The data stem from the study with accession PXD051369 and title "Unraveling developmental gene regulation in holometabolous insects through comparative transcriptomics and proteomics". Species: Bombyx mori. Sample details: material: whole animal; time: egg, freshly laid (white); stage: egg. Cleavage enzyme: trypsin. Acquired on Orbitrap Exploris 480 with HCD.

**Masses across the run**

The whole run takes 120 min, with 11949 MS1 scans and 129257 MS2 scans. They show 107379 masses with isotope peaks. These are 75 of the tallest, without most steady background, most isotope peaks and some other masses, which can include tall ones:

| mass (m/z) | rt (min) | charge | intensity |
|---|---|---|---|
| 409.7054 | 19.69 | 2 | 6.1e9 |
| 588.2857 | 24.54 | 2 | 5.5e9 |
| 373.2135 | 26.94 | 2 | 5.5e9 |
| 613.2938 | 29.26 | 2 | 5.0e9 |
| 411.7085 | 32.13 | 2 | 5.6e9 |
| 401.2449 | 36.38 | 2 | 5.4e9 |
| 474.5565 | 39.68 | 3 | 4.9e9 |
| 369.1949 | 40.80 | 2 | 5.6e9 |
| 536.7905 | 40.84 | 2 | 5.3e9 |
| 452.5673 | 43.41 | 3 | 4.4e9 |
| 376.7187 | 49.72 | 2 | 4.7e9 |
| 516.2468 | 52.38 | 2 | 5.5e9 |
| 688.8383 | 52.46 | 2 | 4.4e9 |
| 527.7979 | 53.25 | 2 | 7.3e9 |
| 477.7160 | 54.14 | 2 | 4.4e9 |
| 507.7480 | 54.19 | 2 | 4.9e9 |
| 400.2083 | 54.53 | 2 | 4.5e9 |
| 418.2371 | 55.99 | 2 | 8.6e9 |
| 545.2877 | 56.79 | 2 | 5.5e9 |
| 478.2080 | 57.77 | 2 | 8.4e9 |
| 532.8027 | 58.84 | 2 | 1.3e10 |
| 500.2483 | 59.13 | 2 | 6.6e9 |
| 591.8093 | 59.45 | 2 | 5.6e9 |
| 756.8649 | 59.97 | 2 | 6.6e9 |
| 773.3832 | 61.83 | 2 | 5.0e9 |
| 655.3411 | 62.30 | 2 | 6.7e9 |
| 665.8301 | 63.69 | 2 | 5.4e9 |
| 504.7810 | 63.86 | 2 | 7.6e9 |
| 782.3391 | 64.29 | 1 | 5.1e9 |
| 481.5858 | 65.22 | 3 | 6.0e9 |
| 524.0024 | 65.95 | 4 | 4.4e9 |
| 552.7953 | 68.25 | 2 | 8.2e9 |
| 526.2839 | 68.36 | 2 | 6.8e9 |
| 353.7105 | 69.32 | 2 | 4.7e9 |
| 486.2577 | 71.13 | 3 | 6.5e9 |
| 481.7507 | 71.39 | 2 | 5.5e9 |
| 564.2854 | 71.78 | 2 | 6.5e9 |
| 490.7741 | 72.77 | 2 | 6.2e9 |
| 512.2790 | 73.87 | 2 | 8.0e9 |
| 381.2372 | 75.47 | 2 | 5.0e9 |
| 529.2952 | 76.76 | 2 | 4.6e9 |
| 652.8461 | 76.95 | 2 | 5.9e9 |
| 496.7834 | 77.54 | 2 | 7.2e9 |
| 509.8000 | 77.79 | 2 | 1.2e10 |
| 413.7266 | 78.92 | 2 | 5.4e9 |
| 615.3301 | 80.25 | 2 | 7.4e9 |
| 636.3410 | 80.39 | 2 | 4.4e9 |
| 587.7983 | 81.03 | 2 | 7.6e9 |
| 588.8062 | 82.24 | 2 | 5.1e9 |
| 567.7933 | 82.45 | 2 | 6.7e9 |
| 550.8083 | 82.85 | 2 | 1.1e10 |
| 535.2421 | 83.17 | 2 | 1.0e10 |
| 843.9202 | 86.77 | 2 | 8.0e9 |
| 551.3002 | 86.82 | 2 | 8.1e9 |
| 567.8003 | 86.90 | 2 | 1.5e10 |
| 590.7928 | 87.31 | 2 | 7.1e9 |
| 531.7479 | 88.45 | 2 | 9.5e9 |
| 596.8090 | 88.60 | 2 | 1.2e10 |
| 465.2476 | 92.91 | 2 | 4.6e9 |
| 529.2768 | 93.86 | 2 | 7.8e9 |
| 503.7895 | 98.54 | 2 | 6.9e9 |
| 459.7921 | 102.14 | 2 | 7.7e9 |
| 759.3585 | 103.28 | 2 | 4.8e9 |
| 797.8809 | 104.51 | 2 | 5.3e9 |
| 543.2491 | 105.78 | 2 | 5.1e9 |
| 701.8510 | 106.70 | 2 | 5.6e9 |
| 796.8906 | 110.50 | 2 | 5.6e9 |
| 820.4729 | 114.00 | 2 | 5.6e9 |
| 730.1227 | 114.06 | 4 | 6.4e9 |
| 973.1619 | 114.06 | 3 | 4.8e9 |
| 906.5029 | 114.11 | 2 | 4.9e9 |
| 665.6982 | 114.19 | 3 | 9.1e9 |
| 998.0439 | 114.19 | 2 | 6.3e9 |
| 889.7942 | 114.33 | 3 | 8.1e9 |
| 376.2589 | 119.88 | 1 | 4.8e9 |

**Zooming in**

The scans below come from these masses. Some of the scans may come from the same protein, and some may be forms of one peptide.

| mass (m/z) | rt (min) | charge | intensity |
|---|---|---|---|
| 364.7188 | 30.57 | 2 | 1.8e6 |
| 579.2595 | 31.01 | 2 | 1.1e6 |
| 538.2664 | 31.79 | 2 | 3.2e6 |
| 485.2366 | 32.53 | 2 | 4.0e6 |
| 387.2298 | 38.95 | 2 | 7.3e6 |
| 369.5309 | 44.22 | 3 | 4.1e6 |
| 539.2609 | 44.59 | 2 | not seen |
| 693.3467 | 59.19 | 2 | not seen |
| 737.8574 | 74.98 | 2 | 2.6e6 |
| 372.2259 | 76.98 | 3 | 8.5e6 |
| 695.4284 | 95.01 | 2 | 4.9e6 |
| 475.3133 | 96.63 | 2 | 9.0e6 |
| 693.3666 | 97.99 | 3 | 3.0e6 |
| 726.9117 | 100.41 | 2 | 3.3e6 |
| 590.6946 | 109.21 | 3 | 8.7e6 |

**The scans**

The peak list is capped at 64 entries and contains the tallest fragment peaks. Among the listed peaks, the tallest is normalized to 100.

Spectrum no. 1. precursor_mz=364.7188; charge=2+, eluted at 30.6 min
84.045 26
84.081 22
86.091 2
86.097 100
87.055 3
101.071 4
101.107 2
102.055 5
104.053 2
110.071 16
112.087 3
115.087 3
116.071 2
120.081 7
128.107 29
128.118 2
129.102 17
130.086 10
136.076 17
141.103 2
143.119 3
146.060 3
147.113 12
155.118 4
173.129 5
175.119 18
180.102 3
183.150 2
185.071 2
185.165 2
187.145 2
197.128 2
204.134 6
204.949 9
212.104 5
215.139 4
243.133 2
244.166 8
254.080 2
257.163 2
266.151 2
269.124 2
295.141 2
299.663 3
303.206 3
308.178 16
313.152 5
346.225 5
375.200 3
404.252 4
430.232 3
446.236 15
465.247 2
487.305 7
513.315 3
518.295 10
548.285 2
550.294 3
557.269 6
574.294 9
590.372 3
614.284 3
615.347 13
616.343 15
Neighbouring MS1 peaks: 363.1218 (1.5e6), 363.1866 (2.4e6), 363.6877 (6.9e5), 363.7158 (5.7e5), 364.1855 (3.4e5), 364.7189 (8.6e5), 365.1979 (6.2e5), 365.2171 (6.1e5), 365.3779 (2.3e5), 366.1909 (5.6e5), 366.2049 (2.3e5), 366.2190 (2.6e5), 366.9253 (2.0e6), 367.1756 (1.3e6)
Candidates:
  LPNTVGK - fairly confident
From: Double-strand break repair protein (MRE11, Q9GZJ8)
Ions assigned:
ion	m/z
immonium K-17	84.081
immonium L/I	86.097
immonium N	87.055
immonium K	101.107
y1-18	129.102
y1-17	130.086
y1	147.113
a2	183.150
y2	204.134
int. PNT-18	295.141
y6-17^2	299.663
y3	303.206
y6^2	308.178
int. PNT	313.152
y4	404.252
y5	518.295
y6	615.347

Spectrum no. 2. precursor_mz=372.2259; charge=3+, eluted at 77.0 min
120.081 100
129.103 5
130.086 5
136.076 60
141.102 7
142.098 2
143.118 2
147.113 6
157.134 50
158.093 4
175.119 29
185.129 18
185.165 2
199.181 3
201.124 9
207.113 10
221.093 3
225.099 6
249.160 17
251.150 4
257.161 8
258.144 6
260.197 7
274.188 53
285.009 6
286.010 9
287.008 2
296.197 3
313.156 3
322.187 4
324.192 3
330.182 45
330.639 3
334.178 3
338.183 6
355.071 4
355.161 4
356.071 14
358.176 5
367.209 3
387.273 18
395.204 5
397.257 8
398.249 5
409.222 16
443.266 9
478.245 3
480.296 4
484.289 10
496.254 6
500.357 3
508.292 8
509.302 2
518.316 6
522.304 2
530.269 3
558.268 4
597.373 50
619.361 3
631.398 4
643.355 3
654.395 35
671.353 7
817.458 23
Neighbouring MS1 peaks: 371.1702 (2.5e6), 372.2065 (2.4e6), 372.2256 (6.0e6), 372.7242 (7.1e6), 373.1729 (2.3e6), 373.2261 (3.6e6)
Candidates:
  LALYGLSHLK - confident
From: Double-strand break repair protein (MRE11, Q9GZJ8)
Ions assigned:
ion	m/z
y1-18	129.103
y1-17	130.086
immonium Y	136.076
y1	147.113
a2	157.134
b2	185.129
int. GLS	258.144
y2	260.197
int. LYG	334.178
int. LSH	338.183
int. GLSH	395.204
y3	397.257
b4-18	443.266
y4	484.289
y5	597.373
y6	654.395
y7	817.458

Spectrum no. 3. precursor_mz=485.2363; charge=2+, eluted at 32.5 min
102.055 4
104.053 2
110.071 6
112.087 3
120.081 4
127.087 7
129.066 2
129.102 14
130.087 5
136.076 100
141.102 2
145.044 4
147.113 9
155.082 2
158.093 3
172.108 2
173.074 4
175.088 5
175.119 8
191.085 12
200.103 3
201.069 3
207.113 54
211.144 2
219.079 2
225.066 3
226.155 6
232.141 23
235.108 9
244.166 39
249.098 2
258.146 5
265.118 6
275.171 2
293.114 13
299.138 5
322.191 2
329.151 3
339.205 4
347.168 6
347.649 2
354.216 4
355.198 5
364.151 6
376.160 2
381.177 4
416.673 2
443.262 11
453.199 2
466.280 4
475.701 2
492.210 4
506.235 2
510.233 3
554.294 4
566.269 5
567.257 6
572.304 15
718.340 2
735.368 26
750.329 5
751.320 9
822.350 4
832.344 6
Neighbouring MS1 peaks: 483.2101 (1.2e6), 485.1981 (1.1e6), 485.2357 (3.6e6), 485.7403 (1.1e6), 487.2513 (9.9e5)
Candidates:
  AYYEAQPK - confident
From: Double-strand break repair protein (MRE11, Q9GZJ8)
Ions assigned:
ion	m/z
immonium E	102.055
y1-18	129.102
y1-17	130.087
immonium Y	136.076
y1	147.113
int. AQ-28	172.108
int. AQ	200.103
a2	207.113
y2-18	226.155
b2	235.108
y2	244.166
int. YE-28	265.118
int. YE	293.114
y3-18	354.216
y3-17	355.198
int. YEA	364.151
y4	443.262
int. YEAQ	492.210
y5-18	554.294
y5	572.304
y6-17	718.340
y6	735.368

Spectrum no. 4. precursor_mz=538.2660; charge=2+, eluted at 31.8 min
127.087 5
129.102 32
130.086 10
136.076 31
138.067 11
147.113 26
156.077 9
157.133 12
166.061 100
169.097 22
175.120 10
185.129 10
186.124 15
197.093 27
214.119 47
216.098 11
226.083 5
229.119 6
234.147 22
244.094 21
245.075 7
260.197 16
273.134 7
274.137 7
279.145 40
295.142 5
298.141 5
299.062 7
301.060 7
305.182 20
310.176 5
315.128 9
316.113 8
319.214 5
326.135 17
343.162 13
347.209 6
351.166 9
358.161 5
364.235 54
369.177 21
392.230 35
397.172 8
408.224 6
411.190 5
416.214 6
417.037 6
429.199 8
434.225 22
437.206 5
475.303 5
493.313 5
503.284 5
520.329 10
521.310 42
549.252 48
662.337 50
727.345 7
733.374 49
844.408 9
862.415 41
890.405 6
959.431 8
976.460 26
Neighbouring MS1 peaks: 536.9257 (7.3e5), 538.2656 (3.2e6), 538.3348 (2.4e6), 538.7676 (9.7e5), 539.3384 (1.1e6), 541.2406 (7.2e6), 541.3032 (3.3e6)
Candidates:
  VNEAIDEASK - confident
From: Double-strand break repair protein (MRE11, Q9GZJ8)
Ions assigned:
ion	m/z
y1-18	129.102
y1-17	130.086
y1	147.113
int. AI-28	157.133
int. AI	185.129
a2	186.124
b2-17	197.093
b2	214.119
int. NE-28	216.098
int. NE-18	226.083
int. ID	229.119
y2	234.147
int. NE	244.094
int. DE	245.075
y3	305.182
int. NEA	315.128
int. DEA	316.113
b3-17	326.135
b3	343.162
int. IDE	358.161
b4-17	397.172
y4-18	416.214
int. EAID	429.199
y4	434.225
y5	549.252
y6	662.337
y7	733.374
y8-18	844.408
y8	862.415
y9-17	959.431
y9	976.460

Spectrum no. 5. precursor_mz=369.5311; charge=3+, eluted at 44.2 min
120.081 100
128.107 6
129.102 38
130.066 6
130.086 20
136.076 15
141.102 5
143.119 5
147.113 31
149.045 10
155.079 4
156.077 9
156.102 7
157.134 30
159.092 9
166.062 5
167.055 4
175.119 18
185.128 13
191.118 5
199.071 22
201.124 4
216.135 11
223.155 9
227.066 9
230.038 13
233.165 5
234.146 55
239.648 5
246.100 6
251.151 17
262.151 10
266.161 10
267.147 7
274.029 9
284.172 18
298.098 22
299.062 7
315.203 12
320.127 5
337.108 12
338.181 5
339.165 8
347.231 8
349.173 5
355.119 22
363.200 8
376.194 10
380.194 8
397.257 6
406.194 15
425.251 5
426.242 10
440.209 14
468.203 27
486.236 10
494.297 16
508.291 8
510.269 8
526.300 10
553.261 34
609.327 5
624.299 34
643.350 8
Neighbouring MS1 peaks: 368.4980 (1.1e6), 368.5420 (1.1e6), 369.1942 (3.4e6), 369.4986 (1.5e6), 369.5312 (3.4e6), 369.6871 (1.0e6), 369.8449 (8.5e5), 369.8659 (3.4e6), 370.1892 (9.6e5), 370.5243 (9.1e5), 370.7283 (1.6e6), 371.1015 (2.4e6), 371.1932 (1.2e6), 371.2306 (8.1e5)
Candidates:
  HC(+57.02)GLLEIHK - confident
From: Double-strand break repair protein (MRE11, Q9GZJ8)
Ions assigned:
ion	m/z
y1-18	129.102
y1-17	130.086
y1	147.113
y2-18	266.161
y2-17	267.147
y2	284.172
b2	298.098
b3-18	337.108
b3	355.119
int. EIH	380.194
y3	397.257
a4	440.209
b4	468.203
y4-18	508.291
y4	526.300

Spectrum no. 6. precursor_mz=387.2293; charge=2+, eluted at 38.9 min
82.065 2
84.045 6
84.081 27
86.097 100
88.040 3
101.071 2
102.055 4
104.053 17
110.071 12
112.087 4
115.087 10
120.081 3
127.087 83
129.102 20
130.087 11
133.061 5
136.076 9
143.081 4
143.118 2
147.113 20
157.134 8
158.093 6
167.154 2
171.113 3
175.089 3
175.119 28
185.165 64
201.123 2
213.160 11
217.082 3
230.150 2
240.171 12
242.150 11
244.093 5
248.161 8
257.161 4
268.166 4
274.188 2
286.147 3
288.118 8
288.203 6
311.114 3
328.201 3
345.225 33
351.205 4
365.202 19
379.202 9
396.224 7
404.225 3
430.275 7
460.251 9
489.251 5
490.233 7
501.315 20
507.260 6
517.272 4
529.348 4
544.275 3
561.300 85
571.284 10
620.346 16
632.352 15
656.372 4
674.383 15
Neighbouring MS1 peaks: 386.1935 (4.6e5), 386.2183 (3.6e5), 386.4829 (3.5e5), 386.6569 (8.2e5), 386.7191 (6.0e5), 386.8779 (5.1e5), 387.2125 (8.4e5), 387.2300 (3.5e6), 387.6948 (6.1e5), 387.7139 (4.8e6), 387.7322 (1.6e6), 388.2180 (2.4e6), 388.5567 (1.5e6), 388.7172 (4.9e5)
Candidates:
  VITDAVR - confident
From: Double-strand break repair protein (MRE11, Q9GZJ8)
Ions assigned:
ion	m/z
immonium L/I	86.097
immonium D	88.040
immonium R-17	112.087
int. AV-28	143.118
y1-17	158.093
int. AV	171.113
y1	175.119
a2	185.165
b2	213.160
int. TD	217.082
y2-17	257.161
y2	274.188
int. TDA	288.118
y3-17	328.201
y3	345.225
y4	460.251
y5-17	544.275
y5	561.300
y6-18	656.372
y6	674.383

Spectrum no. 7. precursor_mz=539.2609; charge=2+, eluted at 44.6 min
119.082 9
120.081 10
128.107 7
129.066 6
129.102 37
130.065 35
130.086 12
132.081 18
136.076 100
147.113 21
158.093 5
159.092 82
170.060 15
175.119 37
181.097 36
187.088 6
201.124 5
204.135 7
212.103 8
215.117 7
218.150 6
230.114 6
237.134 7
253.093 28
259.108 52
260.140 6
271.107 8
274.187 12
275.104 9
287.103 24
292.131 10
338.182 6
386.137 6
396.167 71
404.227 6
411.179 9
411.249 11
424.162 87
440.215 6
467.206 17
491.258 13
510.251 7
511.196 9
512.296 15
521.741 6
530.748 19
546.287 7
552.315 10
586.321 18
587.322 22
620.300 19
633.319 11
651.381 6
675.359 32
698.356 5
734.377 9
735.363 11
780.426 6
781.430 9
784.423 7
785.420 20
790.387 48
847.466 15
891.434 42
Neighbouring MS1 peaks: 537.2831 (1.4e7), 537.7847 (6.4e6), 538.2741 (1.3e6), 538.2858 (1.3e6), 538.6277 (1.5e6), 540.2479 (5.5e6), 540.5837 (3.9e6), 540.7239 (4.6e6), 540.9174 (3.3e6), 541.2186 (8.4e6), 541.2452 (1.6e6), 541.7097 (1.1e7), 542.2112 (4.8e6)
Candidates:
  WTDYTHVR - confident
From: Double-strand break repair protein (MRE11, Q9GZJ8)
Ions assigned:
ion	m/z
immonium Y	136.076
y1-17	158.093
immonium W	159.092
y1	175.119
a2	260.140
y2	274.187
y5^2	338.182
y3	411.249
y4	512.296
precursor-17^2	530.748
y5	675.359
y6	790.387
y7	891.434
Probable co-eluting peptide: KTGPPAVEVTSAEQAK, 3+, precursor 538.29. Ions: y1 147.113, y2 218.150, y5 546.287, b6 552.315, y6 633.319, b7 651.381, b8 780.426

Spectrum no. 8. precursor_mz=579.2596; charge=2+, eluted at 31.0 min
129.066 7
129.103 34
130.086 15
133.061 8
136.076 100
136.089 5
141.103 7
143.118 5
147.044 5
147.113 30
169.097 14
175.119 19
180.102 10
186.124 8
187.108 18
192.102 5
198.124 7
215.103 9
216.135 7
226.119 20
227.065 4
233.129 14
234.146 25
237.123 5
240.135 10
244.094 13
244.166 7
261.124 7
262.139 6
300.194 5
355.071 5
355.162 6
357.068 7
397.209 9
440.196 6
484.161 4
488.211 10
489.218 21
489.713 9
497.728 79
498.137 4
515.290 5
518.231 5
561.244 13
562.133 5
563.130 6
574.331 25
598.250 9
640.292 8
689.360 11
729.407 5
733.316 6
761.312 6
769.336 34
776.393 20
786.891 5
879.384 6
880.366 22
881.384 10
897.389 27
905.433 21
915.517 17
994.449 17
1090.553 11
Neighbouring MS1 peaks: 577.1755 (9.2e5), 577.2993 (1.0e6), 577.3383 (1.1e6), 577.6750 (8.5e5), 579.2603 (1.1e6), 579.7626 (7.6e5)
Candidates:
  YPQENEYSK - confident
From: Insulin-degrading enzyme (A0A8R2G9J9)
Ions assigned:
ion	m/z
y1-18	129.103
y1-17	130.086
immonium Y	136.076
y1	147.113
int. PQ-28	198.124
y2-18	216.135
int. PQ	226.119
a2	233.129
y2	234.146
int. EN	244.094
b2	261.124
int. PQE	355.162
y3	397.209
y7-18^2	440.196
y8-17^2	489.218
y8^2	497.728
b4	518.231
int. PQENE	598.250
y5	640.292
a6	733.316
b6	761.312
y6	769.336
y7-18	879.384
y7-17	880.366
y7	897.389
y8	994.449

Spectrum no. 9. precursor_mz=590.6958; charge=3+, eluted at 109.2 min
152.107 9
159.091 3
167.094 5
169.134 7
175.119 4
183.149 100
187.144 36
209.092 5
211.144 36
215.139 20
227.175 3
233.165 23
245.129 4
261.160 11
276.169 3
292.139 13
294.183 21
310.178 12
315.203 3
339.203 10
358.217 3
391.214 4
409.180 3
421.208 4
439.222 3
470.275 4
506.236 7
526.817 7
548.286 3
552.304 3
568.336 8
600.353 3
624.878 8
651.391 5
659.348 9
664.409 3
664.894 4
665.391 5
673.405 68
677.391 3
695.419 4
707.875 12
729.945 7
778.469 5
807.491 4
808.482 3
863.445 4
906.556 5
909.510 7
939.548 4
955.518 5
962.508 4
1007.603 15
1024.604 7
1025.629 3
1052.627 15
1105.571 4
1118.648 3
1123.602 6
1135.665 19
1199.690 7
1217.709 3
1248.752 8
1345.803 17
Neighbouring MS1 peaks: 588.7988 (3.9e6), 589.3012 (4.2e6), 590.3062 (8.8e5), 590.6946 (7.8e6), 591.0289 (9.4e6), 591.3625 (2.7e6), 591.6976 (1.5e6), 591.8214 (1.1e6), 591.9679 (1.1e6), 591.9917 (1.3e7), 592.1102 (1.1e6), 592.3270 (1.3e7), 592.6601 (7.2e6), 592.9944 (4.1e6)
Candidates:
  LTPLPLQTVRPFIFK - confident
From: Double-strand break repair protein (MRE11, Q9GZJ8)
Ions assigned:
ion	m/z
a2	187.144
b2	215.139
y2-18	276.169
y2	294.183
int. PLQ	339.203
y9^2	568.336
b11-17^2	600.353
y10^2	624.878
y5	651.391
y11-18^2	664.409
y11-17^2	664.894
y11-17^2+i	665.391
y11^2	673.405
int. PLQTVR	695.419
y12^2	729.945
y13^2	778.469
y6	807.491
y7	906.556
y8	1007.603
y9-17	1118.648
y9	1135.665
y10	1248.752
y11	1345.803

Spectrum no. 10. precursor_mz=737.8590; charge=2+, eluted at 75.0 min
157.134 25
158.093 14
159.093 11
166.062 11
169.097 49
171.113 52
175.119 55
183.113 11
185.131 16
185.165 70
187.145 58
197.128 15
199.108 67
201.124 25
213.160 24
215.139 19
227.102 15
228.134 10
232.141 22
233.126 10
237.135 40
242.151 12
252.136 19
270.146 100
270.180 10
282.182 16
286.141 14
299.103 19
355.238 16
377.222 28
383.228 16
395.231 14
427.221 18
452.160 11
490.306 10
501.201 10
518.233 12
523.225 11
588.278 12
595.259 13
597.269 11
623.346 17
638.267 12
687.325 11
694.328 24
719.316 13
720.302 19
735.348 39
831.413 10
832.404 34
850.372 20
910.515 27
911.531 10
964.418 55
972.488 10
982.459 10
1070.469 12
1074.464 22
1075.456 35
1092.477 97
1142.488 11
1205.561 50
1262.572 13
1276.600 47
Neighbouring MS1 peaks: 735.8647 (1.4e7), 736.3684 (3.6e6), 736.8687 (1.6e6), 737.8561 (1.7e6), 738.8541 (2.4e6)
Candidates:
  TPAIQNDFSYYR - fairly confident
From: CYRIA/CYRIB Rac1 binding domain-containing protein (A0A8R2ATZ4)
Ions assigned:
ion	m/z
y1-17	158.093
int. PA	169.097
a2	171.113
y1	175.119
b2	199.108
a3	242.151
b3-18	252.136
b3	270.146
int. PAI	282.182
a4	355.238
b4	383.228
y4	588.278
y11^2	687.325
y5	735.348
y6	850.372
y7	964.418
y8-18	1074.464
y8-17	1075.456
y8	1092.477
y9	1205.561
y10	1276.600

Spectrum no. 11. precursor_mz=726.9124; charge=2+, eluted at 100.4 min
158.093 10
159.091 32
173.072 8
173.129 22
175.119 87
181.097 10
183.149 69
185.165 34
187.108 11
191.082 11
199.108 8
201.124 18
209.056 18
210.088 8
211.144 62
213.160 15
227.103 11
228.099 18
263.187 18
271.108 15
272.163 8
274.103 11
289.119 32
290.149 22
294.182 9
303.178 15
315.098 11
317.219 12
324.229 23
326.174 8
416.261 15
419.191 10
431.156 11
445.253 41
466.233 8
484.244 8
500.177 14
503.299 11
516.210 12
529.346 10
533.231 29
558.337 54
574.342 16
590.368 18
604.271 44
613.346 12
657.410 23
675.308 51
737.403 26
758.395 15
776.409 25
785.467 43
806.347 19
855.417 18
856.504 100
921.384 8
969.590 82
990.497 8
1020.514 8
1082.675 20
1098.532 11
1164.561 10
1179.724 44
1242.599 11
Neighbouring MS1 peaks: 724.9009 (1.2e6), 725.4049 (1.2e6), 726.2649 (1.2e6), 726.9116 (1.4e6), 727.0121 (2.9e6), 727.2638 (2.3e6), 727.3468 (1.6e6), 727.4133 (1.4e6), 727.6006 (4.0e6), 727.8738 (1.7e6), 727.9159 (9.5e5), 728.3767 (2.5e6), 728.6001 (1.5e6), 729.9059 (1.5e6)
Candidates:
  DGTPLLAQQLLQR - confident
From: Insulin-degrading enzyme (A0A8R2G9J9)
Ions assigned:
ion	m/z
y1-17	158.093
y1	175.119
b3	274.103
y2	303.178
int. PLL	324.229
y3	416.261
b5-18	466.233
b5	484.244
y4	529.346
y10^2	590.368
y5	657.410
y6	785.467
y7	856.504
y8	969.590
y9	1082.675
y10	1179.724

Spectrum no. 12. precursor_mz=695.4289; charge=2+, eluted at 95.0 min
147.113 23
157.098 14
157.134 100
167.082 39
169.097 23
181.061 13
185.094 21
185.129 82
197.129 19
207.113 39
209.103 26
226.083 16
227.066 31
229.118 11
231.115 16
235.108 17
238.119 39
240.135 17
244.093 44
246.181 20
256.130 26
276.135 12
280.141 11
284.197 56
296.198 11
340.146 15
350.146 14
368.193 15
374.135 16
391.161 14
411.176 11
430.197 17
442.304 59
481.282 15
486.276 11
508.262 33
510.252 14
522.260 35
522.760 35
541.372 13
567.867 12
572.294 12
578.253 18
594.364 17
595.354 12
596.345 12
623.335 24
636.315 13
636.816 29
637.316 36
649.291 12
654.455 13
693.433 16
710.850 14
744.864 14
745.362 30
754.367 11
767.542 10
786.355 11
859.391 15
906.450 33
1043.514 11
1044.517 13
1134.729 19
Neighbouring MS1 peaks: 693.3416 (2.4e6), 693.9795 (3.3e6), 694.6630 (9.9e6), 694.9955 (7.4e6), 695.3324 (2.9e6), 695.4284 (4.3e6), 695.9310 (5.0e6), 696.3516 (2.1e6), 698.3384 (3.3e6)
Candidates:
  PSAPAAQLIVPVVK - confident
From: Double-strand break repair protein (MRE11, Q9GZJ8)
Ions assigned:
ion	m/z
y1	147.113
a2	157.098
b2-18	167.082
b2	185.094
b3-18	238.119
int. APA	240.135
y2	246.181
b3	256.130
int. VPV	296.198
int. PAAQ	368.193
y4	442.304
int. PAAQL	481.282
y5	541.372
y11^2	567.867
int. PAAQLI	594.364
y6	654.455
y7	767.542
y11	1134.729

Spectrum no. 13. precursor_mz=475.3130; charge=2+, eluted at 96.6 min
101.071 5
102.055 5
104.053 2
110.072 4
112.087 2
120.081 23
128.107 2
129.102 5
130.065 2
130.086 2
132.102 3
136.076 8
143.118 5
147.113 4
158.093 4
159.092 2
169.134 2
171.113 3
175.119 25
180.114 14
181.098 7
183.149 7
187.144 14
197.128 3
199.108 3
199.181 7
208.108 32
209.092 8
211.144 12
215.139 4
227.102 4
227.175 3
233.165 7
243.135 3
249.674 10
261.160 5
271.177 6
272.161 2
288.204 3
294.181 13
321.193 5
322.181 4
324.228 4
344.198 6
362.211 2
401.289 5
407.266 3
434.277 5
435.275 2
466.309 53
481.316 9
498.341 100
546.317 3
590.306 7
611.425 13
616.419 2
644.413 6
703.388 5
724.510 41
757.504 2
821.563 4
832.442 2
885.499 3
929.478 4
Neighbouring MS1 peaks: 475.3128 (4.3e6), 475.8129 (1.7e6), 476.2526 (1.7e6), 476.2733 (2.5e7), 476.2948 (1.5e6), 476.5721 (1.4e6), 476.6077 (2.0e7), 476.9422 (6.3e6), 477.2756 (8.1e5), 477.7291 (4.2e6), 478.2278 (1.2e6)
Candidates:
  QPLLPLIR - confident
From: Double-strand break repair protein (MRE11, Q9GZJ8)
Ions assigned:
ion	m/z
a1	101.071
immonium R-17	112.087
y1-17	158.093
y1	175.119
int. PL-28	183.149
int. LL-28	199.181
b2-18	208.108
b2-17	209.092
int. PL	211.144
int. LL	227.175
y4^2	249.674
y2-17	271.177
y2	288.204
b3-18	321.193
b3-17	322.181
int. PLL	324.228
y3	401.289
b4-18	434.277
precursor-18^2	466.309
y4-17	481.316
y4	498.341
y5	611.425
b6-18	644.413
y6	724.510
b7-18	757.504
y7	821.563

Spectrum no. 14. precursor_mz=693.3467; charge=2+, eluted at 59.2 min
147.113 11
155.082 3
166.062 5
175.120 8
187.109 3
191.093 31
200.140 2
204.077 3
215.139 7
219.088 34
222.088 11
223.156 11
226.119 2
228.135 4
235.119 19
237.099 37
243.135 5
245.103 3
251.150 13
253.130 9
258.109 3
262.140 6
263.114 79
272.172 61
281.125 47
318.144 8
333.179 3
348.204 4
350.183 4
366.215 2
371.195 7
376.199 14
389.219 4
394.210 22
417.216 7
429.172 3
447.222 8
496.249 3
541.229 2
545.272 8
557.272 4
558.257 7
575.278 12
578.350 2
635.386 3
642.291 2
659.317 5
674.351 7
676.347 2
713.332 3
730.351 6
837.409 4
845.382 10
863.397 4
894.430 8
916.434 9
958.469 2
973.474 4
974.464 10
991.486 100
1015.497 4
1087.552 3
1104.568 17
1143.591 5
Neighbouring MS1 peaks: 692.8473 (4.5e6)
Candidates:
  LEQVNC(+57.02)ALADPR - fairly confident
From: Insulin-degrading enzyme (A0A8R2G9J9)
Ions assigned:
ion	m/z
y1	175.120
a2	215.139
b2	243.135
y2	272.172
b3	371.195
y8	916.434
y9	1015.497

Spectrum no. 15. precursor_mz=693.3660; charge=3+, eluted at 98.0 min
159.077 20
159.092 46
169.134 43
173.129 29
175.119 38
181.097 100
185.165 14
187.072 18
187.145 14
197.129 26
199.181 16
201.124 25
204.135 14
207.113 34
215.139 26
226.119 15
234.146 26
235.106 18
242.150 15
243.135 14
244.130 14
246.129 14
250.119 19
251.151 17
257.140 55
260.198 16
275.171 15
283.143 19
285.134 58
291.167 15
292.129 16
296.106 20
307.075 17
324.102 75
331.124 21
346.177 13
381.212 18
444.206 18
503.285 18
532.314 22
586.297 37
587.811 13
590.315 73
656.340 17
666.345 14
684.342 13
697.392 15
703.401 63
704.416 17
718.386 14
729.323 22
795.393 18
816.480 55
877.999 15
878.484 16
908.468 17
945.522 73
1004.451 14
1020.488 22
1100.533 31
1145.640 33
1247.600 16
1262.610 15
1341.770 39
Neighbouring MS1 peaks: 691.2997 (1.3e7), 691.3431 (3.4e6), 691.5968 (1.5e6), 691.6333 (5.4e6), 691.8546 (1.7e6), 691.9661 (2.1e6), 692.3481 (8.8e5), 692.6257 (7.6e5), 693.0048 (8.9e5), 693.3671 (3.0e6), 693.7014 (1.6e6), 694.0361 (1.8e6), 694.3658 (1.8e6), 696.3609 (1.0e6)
Candidates:
  YC(+57.02)LGDKPVSIELLSDQIK - confident
From: Double-strand break repair protein (MRE11, Q9GZJ8)
Ions assigned:
ion	m/z
y2	260.198
a2	296.106
b2	324.102
int. SDQ	331.124
int. LSDQ	444.206
y4	503.285
y5	590.315
y6	703.401
y7	816.480
y16^2	877.999
y8	945.522
b9	1020.488
y10	1145.640
b11	1262.610
y12	1341.770

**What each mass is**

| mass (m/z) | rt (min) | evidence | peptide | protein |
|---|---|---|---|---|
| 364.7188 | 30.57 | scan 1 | LPNTVGK | MRE11 |
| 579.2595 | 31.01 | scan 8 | YPQENEYSK | Insulin-degrading enzyme (A0A8R2G9J9) |
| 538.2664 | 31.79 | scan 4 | VNEAIDEASK | MRE11 |
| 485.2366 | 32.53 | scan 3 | AYYEAQPK | MRE11 |
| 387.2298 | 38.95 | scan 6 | VITDAVR | MRE11 |
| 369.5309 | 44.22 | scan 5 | HC(+57.02)GLLEIHK | MRE11 |
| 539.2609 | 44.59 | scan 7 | WTDYTHVR | MRE11 |
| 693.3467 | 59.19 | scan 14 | LEQVNC(+57.02)ALADPR | Insulin-degrading enzyme (A0A8R2G9J9) |
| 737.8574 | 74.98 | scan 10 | TPAIQNDFSYYR | CYRIA/CYRIB Rac1 binding domain-containing protein (A0A8R2ATZ4) |
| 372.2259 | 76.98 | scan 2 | LALYGLSHLK | MRE11 |
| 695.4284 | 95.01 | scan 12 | PSAPAAQLIVPVVK | MRE11 |
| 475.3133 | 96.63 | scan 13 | QPLLPLIR | MRE11 |
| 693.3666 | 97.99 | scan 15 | YC(+57.02)LGDKPVSIELLSDQIK | MRE11 |
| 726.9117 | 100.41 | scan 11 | DGTPLLAQQLLQR | Insulin-degrading enzyme (A0A8R2G9J9) |
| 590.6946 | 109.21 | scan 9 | LTPLPLQTVRPFIFK | MRE11 |

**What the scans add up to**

- Scans 1, 2, 3, 4, 5, 6, 7, 9, 12, 13 and 15: 11 peptides of Double-strand break repair protein (MRE11, Q9GZJ8). These scans cover residues 84-101, 154-161, 174-183, 282-290, 295-309, 337-346, 354-361, 431-438, 449-455 and 521-541 of its 610 residues.
- Scans 8, 11 and 14: 3 peptides of Insulin-degrading enzyme (A0A8R2G9J9). These scans cover residues 109-117, 189-200 and 743-755 of its 1008 residues.